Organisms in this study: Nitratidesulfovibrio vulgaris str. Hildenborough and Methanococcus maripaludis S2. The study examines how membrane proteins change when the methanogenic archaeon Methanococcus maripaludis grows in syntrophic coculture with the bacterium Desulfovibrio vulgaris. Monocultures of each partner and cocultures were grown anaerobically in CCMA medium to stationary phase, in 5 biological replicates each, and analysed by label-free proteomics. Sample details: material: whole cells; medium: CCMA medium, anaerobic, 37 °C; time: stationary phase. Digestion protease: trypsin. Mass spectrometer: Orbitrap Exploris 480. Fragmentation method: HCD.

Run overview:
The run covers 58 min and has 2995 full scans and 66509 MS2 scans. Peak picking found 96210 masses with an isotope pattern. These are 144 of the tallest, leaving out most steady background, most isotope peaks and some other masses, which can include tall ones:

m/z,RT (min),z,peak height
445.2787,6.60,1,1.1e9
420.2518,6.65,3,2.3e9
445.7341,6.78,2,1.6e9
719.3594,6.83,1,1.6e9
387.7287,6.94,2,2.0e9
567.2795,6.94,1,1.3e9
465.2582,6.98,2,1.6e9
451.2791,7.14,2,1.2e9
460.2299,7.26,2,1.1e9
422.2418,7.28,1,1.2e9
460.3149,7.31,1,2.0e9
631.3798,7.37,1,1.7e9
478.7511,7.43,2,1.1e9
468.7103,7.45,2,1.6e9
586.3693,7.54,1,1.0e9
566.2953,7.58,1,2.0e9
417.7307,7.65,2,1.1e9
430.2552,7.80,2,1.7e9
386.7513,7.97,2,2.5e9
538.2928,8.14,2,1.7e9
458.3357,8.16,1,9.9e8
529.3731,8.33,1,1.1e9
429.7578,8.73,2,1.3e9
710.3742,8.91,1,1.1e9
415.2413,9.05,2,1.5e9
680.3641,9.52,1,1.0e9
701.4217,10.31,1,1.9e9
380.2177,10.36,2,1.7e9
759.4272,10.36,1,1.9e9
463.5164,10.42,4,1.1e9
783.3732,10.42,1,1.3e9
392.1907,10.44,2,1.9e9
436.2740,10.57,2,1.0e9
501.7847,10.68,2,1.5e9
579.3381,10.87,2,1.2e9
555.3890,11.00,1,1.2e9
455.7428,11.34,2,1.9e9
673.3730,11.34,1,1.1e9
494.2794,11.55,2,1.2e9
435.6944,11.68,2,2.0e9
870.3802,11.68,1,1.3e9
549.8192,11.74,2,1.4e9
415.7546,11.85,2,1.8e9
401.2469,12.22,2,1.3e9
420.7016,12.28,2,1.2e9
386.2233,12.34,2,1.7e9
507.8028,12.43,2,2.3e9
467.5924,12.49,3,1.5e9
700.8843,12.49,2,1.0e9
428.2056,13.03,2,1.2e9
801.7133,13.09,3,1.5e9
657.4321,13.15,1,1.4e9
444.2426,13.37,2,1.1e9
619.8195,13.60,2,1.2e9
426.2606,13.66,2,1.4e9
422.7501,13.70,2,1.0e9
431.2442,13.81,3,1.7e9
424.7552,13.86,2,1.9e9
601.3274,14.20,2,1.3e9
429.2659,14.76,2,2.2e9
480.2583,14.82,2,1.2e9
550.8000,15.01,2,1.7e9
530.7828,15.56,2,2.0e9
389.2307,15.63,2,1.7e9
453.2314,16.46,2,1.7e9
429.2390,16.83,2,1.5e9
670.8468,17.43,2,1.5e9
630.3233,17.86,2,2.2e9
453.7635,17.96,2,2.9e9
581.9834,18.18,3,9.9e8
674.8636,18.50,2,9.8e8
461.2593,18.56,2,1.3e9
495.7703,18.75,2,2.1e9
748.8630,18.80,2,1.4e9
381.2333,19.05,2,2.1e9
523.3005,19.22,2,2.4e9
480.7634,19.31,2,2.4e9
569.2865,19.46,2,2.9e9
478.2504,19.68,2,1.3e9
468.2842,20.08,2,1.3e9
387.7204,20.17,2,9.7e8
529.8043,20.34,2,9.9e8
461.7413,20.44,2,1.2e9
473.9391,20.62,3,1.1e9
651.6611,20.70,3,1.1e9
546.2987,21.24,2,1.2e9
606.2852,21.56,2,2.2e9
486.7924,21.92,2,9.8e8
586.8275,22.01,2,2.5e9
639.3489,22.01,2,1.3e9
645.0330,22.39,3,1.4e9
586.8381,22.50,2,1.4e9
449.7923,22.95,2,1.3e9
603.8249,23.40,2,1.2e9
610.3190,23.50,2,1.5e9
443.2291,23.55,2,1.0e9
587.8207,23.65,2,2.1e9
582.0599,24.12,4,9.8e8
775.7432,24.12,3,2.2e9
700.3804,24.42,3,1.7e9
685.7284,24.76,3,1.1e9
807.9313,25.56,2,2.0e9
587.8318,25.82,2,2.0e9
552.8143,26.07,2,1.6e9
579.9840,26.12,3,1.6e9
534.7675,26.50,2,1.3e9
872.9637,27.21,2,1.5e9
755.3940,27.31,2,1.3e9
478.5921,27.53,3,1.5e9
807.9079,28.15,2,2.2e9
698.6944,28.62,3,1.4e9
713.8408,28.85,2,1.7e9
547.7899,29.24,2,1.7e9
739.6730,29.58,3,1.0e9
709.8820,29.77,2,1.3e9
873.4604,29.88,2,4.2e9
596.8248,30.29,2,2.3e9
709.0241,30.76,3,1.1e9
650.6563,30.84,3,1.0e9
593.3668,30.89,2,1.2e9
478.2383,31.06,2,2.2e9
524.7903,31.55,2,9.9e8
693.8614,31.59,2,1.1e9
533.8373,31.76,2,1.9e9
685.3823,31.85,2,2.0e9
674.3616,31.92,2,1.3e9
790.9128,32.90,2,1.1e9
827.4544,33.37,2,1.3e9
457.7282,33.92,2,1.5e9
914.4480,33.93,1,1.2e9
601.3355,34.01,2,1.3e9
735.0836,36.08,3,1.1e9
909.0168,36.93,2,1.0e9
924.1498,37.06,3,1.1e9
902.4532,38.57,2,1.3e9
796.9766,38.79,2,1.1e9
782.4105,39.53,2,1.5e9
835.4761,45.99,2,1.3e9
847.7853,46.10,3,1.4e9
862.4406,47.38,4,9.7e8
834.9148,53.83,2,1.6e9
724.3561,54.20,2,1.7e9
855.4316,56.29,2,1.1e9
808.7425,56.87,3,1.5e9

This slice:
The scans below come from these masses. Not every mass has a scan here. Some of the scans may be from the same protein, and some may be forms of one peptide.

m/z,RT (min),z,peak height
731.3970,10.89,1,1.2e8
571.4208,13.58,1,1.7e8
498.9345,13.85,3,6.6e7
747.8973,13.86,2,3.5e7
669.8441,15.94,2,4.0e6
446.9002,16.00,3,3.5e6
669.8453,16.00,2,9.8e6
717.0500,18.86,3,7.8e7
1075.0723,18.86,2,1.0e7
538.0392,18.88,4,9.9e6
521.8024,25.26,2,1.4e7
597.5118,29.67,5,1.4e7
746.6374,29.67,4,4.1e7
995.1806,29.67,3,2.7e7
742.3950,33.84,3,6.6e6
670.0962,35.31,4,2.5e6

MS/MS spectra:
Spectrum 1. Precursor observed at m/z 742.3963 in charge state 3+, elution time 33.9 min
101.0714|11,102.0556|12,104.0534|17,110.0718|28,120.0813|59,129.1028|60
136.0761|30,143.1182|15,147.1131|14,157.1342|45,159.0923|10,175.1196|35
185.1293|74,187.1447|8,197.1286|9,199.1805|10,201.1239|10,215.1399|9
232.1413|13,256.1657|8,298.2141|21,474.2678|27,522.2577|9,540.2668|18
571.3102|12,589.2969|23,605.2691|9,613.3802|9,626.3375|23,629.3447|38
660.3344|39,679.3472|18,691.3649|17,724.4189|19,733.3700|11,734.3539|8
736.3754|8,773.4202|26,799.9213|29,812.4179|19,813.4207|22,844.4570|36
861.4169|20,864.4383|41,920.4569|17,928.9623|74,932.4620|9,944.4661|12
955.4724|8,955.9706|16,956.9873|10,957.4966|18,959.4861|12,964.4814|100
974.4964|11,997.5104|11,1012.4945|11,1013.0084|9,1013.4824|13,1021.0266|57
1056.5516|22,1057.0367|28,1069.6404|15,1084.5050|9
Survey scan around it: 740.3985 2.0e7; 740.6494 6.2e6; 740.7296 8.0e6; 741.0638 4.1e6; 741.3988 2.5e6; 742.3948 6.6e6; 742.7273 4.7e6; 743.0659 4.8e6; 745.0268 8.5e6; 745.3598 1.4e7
Ion assignments: 101.0714 (immonium Q), 102.0556 (immonium E), 157.1342 (a2), 175.1196 (y1), 185.1293 (b2), 232.1413 (y2), 256.1657 (ALA internal), 298.2141 (b3), 474.2678 (y4), 589.2969 (y5), 660.3344 (y6), 679.3472 (y12^2+), 691.3649 (b12^2+), 773.4202 (y7), 799.9213 (y14^2+), 844.4570 (y8), 864.4383 (y15^2+), 920.4569 (y16-17^2+), 928.9623 (y16^2+), 955.4724 (y17-18^2+), 955.9706 (y17-17^2+), 959.4861 (y9), 964.4814 (y17^2+), 997.5104 (b18^2+), 1021.0266 (y18^2+), 1056.5516 (y19^2+)
Proposed sequence: LALAEELQRQNDALADIEGR
Assignment confidence: almost certain
From: Uncharacterized protein (DVU_1455, Q72C29, Nitratidesulfovibrio vulgaris)

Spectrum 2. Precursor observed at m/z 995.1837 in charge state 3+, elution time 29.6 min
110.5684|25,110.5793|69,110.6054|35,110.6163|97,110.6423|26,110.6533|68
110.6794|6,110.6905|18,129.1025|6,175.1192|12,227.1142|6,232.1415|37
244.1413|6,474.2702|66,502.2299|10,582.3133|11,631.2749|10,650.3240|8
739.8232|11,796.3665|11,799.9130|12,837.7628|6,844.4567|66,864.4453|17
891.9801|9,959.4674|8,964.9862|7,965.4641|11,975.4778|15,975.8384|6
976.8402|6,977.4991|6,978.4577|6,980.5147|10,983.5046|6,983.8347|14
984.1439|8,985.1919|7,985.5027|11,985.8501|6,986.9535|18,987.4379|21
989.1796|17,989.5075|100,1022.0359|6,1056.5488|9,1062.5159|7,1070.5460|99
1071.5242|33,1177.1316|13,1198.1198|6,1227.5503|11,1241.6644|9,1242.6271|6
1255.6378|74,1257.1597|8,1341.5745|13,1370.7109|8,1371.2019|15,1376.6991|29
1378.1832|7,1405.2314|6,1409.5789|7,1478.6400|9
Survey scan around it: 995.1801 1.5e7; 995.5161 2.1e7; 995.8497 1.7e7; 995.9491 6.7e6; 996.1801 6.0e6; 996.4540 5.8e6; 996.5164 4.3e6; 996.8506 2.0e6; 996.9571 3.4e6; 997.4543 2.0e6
Compared with scan 1, this peptide measures about 758.36 Da heavier. The peaks in common include scan 1's y1, y2, y4, y8, y9, y14^2+, y15^2+ and y19^2+. Shifted by that mass, divided by the ion's charge: that scan's b12^2+ to 1070.5460 (b18^2+ here), b18^2+ to 1376.6991 (b24^2+ here).
Ion assignments: 175.1192 (y1), 227.1142 (b2-17), 232.1415 (y2), 244.1413 (b2), 474.2702 (y4), 502.2299 (b4), 631.2749 (b5), 799.9130 (y14^2+), 844.4567 (y8), 864.4453 (y15^2+), 891.9801 (b15^2+), 959.4674 (y9), 989.1796 (prec-18^3+), 989.5075 (prec-17^3+), 1056.5488 (y19^2+), 1070.5460 (b18^2+), 1177.1316 (y21^2+), 1198.1198 (b21^2+), 1241.6644 (y22^2+), 1255.6378 (b22^2+), 1370.7109 (y24^2+), 1371.2019 (y24^2+ M+1), 1376.6991 (b24^2+), 1405.2314 (b25^2+)
Proposed sequence: SREEEKLALAEELQRQNDALADIEGR
Assignment confidence: almost certain
From: Uncharacterized protein (DVU_1455, Q72C29, Nitratidesulfovibrio vulgaris)

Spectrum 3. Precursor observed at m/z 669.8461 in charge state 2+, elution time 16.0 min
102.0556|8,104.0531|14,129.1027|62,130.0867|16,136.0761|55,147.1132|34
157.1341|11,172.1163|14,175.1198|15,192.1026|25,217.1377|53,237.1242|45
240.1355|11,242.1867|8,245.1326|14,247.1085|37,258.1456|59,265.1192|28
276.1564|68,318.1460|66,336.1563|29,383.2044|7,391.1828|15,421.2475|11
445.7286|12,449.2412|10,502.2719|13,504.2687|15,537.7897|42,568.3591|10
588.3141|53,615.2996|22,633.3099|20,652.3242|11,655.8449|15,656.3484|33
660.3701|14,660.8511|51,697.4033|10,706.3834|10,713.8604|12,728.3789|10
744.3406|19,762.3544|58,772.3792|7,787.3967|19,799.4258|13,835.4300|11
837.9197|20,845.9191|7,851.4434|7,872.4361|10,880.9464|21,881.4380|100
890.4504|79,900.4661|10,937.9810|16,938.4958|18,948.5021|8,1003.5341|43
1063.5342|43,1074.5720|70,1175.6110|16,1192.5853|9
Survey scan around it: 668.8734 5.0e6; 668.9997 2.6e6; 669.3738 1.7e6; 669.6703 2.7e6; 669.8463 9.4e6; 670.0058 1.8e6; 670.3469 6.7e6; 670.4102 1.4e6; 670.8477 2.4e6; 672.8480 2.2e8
Ion assignments: 102.0556 (immonium E), 129.1027 (y1-18), 130.0867 (y1-17), 136.0761 (immonium Y), 147.1132 (y1), 237.1242 (a2), 242.1867 (LK internal), 247.1085 (b2-18), 258.1456 (y2-18), 265.1192 (b2), 276.1564 (y2), 318.1460 (b3-18), 336.1563 (b3), 391.1828 (y3), 421.2475 (a4), 445.7286 (y7^2+), 449.2412 (b4), 502.2719 (y8^2+), 504.2687 (y4), 537.7897 (y9^2+), 588.3141 (y10^2+), 615.2996 (y5-18), 633.3099 (y5), 706.3834 (b6), 744.3406 (y6-18), 762.3544 (y6), 835.4300 (b7), 872.4361 (y7-18), 890.4504 (y7), 948.5021 (b8), 1003.5341 (y8), 1063.5342 (b9), 1074.5720 (y9), 1175.6110 (y10), 1192.5853 (b10)
Proposed sequence: YTALKEELDEK
Assignment confidence: almost certain
From: Uncharacterized protein (DVU_1455, Q72C29, Nitratidesulfovibrio vulgaris)

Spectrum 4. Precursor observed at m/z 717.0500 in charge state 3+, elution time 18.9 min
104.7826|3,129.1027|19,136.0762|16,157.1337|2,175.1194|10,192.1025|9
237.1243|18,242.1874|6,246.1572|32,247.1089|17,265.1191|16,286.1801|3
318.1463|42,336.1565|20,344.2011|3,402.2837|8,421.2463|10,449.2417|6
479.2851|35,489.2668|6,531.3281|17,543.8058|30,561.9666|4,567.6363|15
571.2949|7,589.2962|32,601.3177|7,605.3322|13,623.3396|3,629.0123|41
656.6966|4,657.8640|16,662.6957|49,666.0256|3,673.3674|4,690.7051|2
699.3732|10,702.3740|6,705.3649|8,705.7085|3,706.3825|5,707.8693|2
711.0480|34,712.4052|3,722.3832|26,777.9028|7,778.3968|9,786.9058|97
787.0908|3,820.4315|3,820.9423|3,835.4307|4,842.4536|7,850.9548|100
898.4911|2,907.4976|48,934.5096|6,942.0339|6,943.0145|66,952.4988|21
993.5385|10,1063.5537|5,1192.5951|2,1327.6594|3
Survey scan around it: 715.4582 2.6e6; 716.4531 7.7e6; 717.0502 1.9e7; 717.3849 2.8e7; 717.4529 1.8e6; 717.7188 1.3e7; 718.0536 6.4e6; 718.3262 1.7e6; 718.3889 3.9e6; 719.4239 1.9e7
Against scan 3, the neutral mass is about 810.45 Da heavier. The peaks in common include that scan's b2, b3, b4, b6 and b7. Shifted by that mass, divided by the ion's charge: that scan's y7^2+ to 850.9548 (y14^2+ here), y8^2+ to 907.4976 (y15^2+ here), y9^2+ to 943.0145 (y16^2+ here), y10^2+ to 993.5385 (y17^2+ here).
Ion assignments: 136.0762 (immonium Y), 175.1194 (y1), 237.1243 (a2), 242.1874 (LK internal), 246.1572 (y2), 247.1089 (b2-18), 265.1191 (b2), 286.1801 (TAL internal), 318.1463 (b3-18), 336.1565 (b3), 421.2463 (a4), 449.2417 (b4), 479.2851 (y8^2+), 543.8058 (y9^2+), 601.3177 (y10^2+), 605.3322 (y15^3+), 629.0123 (y16^3+), 657.8640 (y11^2+), 662.6957 (y17^3+), 673.3674 (y6), 706.3825 (b6), 711.0480 (prec-18^3+), 722.3832 (y12^2+), 777.9028 (y13-18^2+), 778.3968 (y13-17^2+), 786.9058 (y13^2+), 835.4307 (b7), 850.9548 (y14^2+), 898.4911 (y15-18^2+), 907.4976 (y15^2+), 934.5096 (y16-17^2+), 943.0145 (y16^2+), 952.4988 (b16^2+), 993.5385 (y17^2+)
Proposed sequence: YTALKEELDEKRANLEAR
Assignment confidence: almost certain
From: Uncharacterized protein (DVU_1455, Q72C29, Nitratidesulfovibrio vulgaris)

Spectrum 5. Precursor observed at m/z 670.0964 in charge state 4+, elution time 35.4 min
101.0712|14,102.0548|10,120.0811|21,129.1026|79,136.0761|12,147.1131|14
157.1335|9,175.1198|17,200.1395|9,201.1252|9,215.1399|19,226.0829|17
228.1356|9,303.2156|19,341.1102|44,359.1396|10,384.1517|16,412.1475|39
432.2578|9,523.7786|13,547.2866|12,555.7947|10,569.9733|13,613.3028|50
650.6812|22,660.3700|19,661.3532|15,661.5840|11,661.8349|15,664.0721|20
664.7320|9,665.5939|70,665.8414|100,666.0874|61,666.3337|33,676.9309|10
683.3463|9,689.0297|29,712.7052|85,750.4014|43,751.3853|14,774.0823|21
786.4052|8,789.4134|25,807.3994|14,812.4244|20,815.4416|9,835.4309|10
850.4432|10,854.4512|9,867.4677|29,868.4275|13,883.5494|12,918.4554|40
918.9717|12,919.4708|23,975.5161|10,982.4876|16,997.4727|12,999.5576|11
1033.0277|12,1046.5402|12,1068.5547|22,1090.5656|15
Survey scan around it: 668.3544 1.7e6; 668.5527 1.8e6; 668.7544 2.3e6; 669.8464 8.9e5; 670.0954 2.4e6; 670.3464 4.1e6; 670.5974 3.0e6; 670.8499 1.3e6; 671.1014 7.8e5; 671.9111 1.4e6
Ion assignments: 101.0712 (a1), 102.0548 (immonium E), 136.0761 (immonium Y), 175.1198 (y1), 226.0829 (b2-17), 303.2156 (y2), 341.1102 (b3-17), 412.1475 (b4-17), 432.2578 (y3), 523.7786 (y8^2+), 547.2866 (y4), 569.9733 (y14^3+), 613.3028 (b6), 650.6812 (y16^3+), 660.3700 (y5), 665.5939 (prec-18^4+), 665.8414 (prec-17^4+), 666.0874 (prec-17^4+ M+1), 666.3337 (prec-17^4+ M+2), 689.0297 (y17^3+), 712.7052 (y18^3+), 750.4014 (y19^3+), 774.0823 (y20^3+), 789.4134 (y6), 807.3994 (b15-18^2+), 812.4244 (y21^3+), 850.4432 (y22^3+), 854.4512 (y14^2+), 918.4554 (y7), 918.9717 (y15^2+), 919.4708 (y15^2+ M+1), 975.5161 (y16^2+), 1033.0277 (y17^2+), 1046.5402 (y8), 1068.5547 (y18^2+)
Proposed sequence: QNDALADIEGRYTALKEELDEKR
Assignment confidence: almost certain
From: Uncharacterized protein (DVU_1455, Q72C29, Nitratidesulfovibrio vulgaris)

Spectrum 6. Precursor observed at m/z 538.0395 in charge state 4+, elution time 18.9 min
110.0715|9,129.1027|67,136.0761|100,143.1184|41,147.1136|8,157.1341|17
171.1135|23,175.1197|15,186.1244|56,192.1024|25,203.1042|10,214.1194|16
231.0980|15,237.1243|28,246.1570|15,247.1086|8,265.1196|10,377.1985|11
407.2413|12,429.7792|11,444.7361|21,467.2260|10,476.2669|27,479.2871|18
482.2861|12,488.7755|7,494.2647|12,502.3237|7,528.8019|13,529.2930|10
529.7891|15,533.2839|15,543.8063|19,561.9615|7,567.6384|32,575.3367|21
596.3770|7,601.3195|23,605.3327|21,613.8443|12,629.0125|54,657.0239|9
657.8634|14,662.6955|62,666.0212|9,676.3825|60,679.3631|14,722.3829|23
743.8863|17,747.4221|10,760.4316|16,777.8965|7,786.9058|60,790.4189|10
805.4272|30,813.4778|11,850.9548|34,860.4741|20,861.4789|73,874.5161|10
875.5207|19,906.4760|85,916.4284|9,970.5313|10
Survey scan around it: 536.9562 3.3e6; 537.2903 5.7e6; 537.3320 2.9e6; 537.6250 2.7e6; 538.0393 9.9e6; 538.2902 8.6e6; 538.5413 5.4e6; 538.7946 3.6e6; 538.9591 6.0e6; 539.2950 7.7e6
Same neutral mass as scan 4, at another charge and at about the same time. The peaks in common include scan 4's y10^2+, y11^2+, y12^2+, y13^2+, y14^2+, y15^3+, y16^3+ and y17^3+.
Ion assignments: 136.0761 (immonium Y), 175.1197 (y1), 237.1243 (a2), 246.1570 (y2), 247.1086 (b2-18), 265.1196 (b2), 479.2871 (y8^2+), 543.8063 (y9^2+), 567.6384 (y14^3+), 601.3195 (y10^2+), 605.3327 (y15^3+), 629.0125 (y16^3+), 657.8634 (y11^2+), 662.6955 (y17^3+), 722.3829 (y12^2+), 777.8965 (y13-18^2+), 786.9058 (y13^2+), 850.9548 (y14^2+)
Proposed sequence: YTALKEELDEKRANLEAR
Assignment confidence: almost certain
From: Uncharacterized protein (DVU_1455, Q72C29, Nitratidesulfovibrio vulgaris)
Apparently also in the isolation window: AVTETVVAMR, charge 2, m/z 538.80; its peaks: 171.1135 (b2), 377.1985 (y3), 476.2669 (y4), 575.3367 (y5), 676.3825 (y6), 805.4272 (y7), 906.4760 (y8)

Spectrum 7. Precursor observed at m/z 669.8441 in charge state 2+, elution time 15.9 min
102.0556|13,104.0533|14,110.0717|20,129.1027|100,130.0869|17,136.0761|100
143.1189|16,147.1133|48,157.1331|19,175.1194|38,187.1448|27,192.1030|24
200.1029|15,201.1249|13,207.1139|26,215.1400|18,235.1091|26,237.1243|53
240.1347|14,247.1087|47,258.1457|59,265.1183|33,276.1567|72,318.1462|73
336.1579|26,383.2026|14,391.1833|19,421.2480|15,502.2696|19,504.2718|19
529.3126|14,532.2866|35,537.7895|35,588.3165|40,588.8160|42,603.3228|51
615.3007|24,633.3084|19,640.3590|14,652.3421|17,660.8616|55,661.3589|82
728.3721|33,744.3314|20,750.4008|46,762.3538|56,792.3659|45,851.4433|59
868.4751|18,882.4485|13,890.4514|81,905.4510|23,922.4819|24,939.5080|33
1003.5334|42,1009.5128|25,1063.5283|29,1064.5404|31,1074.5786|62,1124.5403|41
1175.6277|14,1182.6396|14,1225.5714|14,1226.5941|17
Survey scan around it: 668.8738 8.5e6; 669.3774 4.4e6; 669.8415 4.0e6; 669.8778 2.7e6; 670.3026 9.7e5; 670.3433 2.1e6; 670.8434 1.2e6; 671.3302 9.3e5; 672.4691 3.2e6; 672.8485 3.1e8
The same precursor as scan 3 and at about the same time. Shared peaks include that scan's y6, y7, y8, y8^2+, y9, y9^2+, y10 and y10^2+.
Ion assignments: 102.0556 (immonium E), 129.1027 (y1-18), 130.0869 (y1-17), 136.0761 (immonium Y), 147.1133 (y1), 237.1243 (a2), 247.1087 (b2-18), 258.1457 (y2-18), 265.1183 (b2), 276.1567 (y2), 318.1462 (b3-18), 336.1579 (b3), 391.1833 (y3), 502.2696 (y8^2+), 504.2718 (y4), 537.7895 (y9^2+), 588.3165 (y10^2+), 588.8160 (y10^2+ M+1), 615.3007 (y5-18), 633.3084 (y5), 744.3314 (y6-18), 762.3538 (y6), 890.4514 (y7), 1003.5334 (y8), 1063.5283 (b9), 1064.5404 (b9 M+1), 1074.5786 (y9), 1175.6277 (y10)
Proposed sequence: YTALKEELDEK
Assignment confidence: almost certain
From: Uncharacterized protein (DVU_1455, Q72C29, Nitratidesulfovibrio vulgaris)
Apparently also in the isolation window: ITDSATFAGTAQR, charge 2, m/z 669.84; its peaks: 175.1194 (y1), 215.1400 (b2), 532.2866 (y5), 603.3228 (y6), 851.4433 (y8), 922.4819 (y9), 1009.5128 (y10), 1124.5403 (y11)

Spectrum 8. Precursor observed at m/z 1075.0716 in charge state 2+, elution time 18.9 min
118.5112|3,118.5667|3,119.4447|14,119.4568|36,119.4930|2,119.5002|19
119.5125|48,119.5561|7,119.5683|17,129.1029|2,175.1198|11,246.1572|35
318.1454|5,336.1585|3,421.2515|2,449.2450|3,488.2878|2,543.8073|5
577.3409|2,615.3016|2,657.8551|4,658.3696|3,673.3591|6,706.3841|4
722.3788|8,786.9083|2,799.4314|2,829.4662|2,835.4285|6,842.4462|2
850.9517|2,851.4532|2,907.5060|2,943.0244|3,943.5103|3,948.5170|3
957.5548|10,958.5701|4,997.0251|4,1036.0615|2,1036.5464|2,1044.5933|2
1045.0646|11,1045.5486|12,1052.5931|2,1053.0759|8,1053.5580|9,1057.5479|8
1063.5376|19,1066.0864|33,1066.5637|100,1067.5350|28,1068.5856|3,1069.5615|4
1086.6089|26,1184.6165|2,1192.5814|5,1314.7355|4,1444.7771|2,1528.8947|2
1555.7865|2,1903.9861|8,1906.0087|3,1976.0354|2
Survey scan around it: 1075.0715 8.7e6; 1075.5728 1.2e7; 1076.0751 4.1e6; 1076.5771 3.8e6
Same neutral mass as scan 6, at another charge and at about the same time. Recurring here: that scan's y1, y2, y9^2+, y11^2+, y12^2+, y13^2+ and y14^2+.
Ion assignments: 175.1198 (y1), 246.1572 (y2), 318.1454 (b3-18), 336.1585 (b3), 449.2450 (b4), 488.2878 (y4), 543.8073 (y9^2+), 577.3409 (b5), 657.8551 (y11^2+), 673.3591 (y6), 706.3841 (b6), 722.3788 (y12^2+), 786.9083 (y13^2+), 829.4662 (y7), 835.4285 (b7), 842.4462 (y14-17^2+), 850.9517 (y14^2+), 851.4532 (y14^2+ M+1), 907.5060 (y15^2+), 943.0244 (y16^2+), 943.5103 (b16-18^2+), 948.5170 (b8), 957.5548 (y8), 1063.5376 (b9), 1066.0864 (prec-18^2+), 1066.5637 (prec-17^2+), 1068.5856 (y9-18), 1069.5615 (y9-17), 1086.6089 (y9), 1184.6165 (y10-17), 1192.5814 (b10), 1314.7355 (y11), 1555.7865 (y13-17), 1903.9861 (b16)
Proposed sequence: YTALKEELDEKRANLEAR
Assignment confidence: almost certain
From: Uncharacterized protein (DVU_1455, Q72C29, Nitratidesulfovibrio vulgaris)

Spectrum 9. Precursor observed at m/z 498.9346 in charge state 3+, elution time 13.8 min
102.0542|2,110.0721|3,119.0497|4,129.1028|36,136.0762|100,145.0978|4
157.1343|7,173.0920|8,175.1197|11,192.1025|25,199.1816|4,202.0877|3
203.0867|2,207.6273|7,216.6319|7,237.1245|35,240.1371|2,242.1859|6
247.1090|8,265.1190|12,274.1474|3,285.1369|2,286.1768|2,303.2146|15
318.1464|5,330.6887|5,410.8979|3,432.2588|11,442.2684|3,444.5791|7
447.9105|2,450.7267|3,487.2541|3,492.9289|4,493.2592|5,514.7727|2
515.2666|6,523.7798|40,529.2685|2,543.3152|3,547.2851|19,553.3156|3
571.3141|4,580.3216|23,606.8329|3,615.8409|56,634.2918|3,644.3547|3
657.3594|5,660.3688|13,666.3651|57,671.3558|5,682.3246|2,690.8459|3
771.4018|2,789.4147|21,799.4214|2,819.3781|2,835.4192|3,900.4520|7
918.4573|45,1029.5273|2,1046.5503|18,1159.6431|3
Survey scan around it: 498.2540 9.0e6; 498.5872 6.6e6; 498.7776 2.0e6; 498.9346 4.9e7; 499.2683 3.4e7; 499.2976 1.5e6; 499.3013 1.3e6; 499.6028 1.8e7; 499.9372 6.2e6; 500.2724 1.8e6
Relative to scan 3, the neutral mass is about 156.10 Da heavier. Shared peaks include scan 3's b2 and b7. Moved by the same mass: scan 3's y1 to 303.2146 (y2 here), y2 to 432.2588 (y3 here), y3 to 547.2851 (y4 here), y4 to 660.3688 (y5 here), y5 to 789.4147 (y6 here).
Ion assignments: 102.0542 (immonium E), 136.0762 (immonium Y), 145.0978 (TA-28 internal), 173.0920 (TA internal), 175.1197 (y1), 207.6273 (y3-18^2+), 216.6319 (y3^2+), 237.1245 (a2), 242.1859 (LK internal), 247.1090 (b2-18), 265.1190 (b2), 274.1474 (y4^2+), 286.1768 (TAL internal), 303.2146 (y2), 318.1464 (b3-18), 330.6887 (y5^2+), 410.8979 (y10^3+), 432.2588 (y3), 442.2684 (ALKE internal), 444.5791 (y11^3+), 450.7267 (y7-18^2+), 492.9289 (prec-18^3+), 493.2592 (prec-17^3+), 514.7727 (y8-18^2+), 515.2666 (y8-17^2+), 523.7798 (y8^2+), 547.2851 (y4), 571.3141 (y9-18^2+), 580.3216 (y9^2+), 606.8329 (y10-18^2+), 615.8409 (y10^2+), 657.3594 (y11-18^2+), 660.3688 (y5), 666.3651 (y11^2+), 771.4018 (y6-18), 789.4147 (y6), 835.4192 (b7), 900.4520 (y7-18), 918.4573 (y7), 1029.5273 (y8-17), 1046.5503 (y8), 1159.6431 (y9)
Proposed sequence: YTALKEELDEKR
Assignment confidence: almost certain
From: Uncharacterized protein (DVU_1455, Q72C29, Nitratidesulfovibrio vulgaris)

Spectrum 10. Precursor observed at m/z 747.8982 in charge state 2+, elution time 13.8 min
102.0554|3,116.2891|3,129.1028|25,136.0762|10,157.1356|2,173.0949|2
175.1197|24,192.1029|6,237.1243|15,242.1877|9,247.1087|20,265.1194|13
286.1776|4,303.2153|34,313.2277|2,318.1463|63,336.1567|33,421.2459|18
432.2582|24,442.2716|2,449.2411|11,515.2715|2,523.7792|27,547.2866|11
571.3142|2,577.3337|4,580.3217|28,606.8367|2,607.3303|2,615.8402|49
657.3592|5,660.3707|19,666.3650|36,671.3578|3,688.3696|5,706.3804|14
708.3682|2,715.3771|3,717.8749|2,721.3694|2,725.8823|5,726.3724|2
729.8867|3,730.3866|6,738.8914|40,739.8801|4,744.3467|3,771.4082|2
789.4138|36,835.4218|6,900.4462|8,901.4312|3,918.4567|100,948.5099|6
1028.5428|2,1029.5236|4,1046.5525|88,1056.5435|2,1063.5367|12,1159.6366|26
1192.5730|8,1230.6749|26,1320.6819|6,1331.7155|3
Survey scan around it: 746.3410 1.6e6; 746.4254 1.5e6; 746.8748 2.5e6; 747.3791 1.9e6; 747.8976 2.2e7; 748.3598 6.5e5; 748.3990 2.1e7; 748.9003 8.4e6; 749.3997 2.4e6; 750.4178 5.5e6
The same neutral mass as scan 9, in a different charge state and at about the same time. The peaks in common include that scan's y6, y7, y8, y8^2+, y9, y9^2+, y10^2+ and y11^2+.
Ion assignments: 102.0554 (immonium E), 136.0762 (immonium Y), 175.1197 (y1), 237.1243 (a2), 242.1877 (LK internal), 247.1087 (b2-18), 265.1194 (b2), 286.1776 (TAL internal), 303.2153 (y2), 318.1463 (b3-18), 336.1567 (b3), 421.2459 (a4), 432.2582 (y3), 449.2411 (b4), 515.2715 (y8-17^2+), 523.7792 (y8^2+), 547.2866 (y4), 571.3142 (y9-18^2+), 577.3337 (b5), 580.3217 (y9^2+), 606.8367 (y10-18^2+), 607.3303 (y10-17^2+), 615.8402 (y10^2+), 657.3592 (y11-18^2+), 660.3707 (y5), 666.3650 (y11^2+), 688.3696 (b6-18), 706.3804 (b6), 738.8914 (prec-18^2+), 771.4082 (y6-18), 789.4138 (y6), 835.4218 (b7), 900.4462 (y7-18), 901.4312 (y7-17), 918.4567 (y7), 948.5099 (b8), 1028.5428 (y8-18), 1029.5236 (y8-17), 1046.5525 (y8), 1063.5367 (b9), 1159.6366 (y9), 1192.5730 (b10), 1230.6749 (y10), 1320.6819 (b11), 1331.7155 (y11)
Proposed sequence: YTALKEELDEKR
Assignment confidence: almost certain
From: Uncharacterized protein (DVU_1455, Q72C29, Nitratidesulfovibrio vulgaris)

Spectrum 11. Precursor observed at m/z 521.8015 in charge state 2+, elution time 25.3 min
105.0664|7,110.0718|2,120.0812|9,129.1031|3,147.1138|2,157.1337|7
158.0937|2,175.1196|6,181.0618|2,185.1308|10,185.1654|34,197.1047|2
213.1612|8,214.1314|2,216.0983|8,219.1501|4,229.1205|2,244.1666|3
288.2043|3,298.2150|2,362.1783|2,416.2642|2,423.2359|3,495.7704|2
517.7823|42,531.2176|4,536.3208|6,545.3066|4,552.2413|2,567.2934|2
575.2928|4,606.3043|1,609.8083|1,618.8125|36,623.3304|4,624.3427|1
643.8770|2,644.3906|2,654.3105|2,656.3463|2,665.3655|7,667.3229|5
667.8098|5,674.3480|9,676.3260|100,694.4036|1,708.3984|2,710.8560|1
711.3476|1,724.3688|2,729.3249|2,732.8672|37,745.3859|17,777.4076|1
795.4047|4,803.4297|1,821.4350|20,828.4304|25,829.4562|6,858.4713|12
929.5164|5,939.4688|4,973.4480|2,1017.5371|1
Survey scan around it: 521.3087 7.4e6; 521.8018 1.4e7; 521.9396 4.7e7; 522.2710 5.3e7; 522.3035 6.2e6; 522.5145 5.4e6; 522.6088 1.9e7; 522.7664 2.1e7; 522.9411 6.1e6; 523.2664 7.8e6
Relative to scan 1, this peptide measures about 1182.58 Da lighter. Shared peaks include that scan's b2, b3 and y1.
Ion assignments: 157.1337 (a2), 158.0937 (y1-17), 175.1196 (y1), 185.1308 (b2), 298.2150 (b3), 416.2642 (y3), 545.3066 (y4), 656.3463 (y5-18), 674.3480 (y5), 745.3859 (y6), 858.4713 (y7), 929.5164 (y8)
Proposed sequence: LALAEELQR
Assignment confidence: almost certain
From: Uncharacterized protein (DVU_1455, Q72C29, Nitratidesulfovibrio vulgaris)
Apparently also in the isolation window: SQYELFTR, charge 2, m/z 522.27; its peaks: 216.0983 (b2), 423.2359 (y3), 536.3208 (y4), 665.3655 (y5), 828.4304 (y6)

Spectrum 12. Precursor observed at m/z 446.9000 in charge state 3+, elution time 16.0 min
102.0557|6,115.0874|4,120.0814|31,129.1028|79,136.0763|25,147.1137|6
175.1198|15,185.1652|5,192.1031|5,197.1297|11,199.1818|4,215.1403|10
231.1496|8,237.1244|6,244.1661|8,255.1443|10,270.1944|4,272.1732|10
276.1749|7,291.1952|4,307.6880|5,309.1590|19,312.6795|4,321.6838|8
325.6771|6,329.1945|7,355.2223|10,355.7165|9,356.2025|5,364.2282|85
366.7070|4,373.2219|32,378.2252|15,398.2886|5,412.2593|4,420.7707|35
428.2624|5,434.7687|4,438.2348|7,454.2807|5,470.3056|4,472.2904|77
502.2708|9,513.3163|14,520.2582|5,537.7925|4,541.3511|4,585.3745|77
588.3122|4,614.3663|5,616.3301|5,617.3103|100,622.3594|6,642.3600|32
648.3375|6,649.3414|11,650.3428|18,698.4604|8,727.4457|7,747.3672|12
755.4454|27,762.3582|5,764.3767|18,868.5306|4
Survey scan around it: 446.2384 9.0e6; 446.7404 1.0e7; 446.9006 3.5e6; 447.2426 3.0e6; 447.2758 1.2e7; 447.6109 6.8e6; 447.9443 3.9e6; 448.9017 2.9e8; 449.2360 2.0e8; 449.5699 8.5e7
Same neutral mass as scan 3, in a different charge state and at about the same time. Shared peaks include that scan's y1, y6, y8^2+, y9^2+ and y10^2+.
Ion assignments: 102.0557 (immonium E), 129.1028 (y1-18), 136.0763 (immonium Y), 147.1137 (y1), 237.1244 (a2), 502.2708 (y8^2+), 537.7925 (y9^2+), 588.3122 (y10^2+), 762.3582 (y6)
Proposed sequence: YTALKEELDEK
Assignment confidence: highly likely
From: Uncharacterized protein (DVU_1455, Q72C29, Nitratidesulfovibrio vulgaris)
Apparently also in the isolation window: RLKDEILVTPR, charge 3, m/z 447.28; its peaks: 175.1198 (y1), 270.1944 (b2), 272.1732 (y2), 373.2219 (y3), 398.2886 (b3), 472.2904 (y4), 513.3163 (b4), 585.3745 (y5), 642.3600 (b5), 698.4604 (y6), 755.4454 (b6), 868.5306 (b7)

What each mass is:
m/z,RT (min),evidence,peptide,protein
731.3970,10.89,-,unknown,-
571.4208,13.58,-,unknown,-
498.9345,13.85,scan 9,YTALKEELDEKR,Uncharacterized protein (Q72C29)
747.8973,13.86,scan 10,YTALKEELDEKR,Uncharacterized protein (Q72C29)
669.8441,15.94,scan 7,YTALKEELDEK,Uncharacterized protein (Q72C29)
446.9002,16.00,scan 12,YTALKEELDEK,Uncharacterized protein (Q72C29)
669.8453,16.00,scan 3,YTALKEELDEK,Uncharacterized protein (Q72C29)
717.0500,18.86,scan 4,YTALKEELDEKRANLEAR,Uncharacterized protein (Q72C29)
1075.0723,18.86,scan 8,YTALKEELDEKRANLEAR,Uncharacterized protein (Q72C29)
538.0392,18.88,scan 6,YTALKEELDEKRANLEAR,Uncharacterized protein (Q72C29)
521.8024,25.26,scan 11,LALAEELQR,Uncharacterized protein (Q72C29)
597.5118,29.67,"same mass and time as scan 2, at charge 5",SREEEKLALAEELQRQNDALADIEGR,Uncharacterized protein (Q72C29)
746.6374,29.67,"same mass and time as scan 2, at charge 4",SREEEKLALAEELQRQNDALADIEGR,Uncharacterized protein (Q72C29)
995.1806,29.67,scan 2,SREEEKLALAEELQRQNDALADIEGR,Uncharacterized protein (Q72C29)
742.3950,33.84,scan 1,LALAEELQRQNDALADIEGR,Uncharacterized protein (Q72C29)
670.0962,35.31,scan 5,QNDALADIEGRYTALKEELDEKR,Uncharacterized protein (Q72C29)

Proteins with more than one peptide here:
- Scans 1, 2, 3, 4, 5, 6, 7, 8, 9, 10, 11 and 12: 7 peptides of Uncharacterized protein (DVU_1455, Q72C29, Nitratidesulfovibrio vulgaris). These scans cover residues 109-152 of its 247 residues.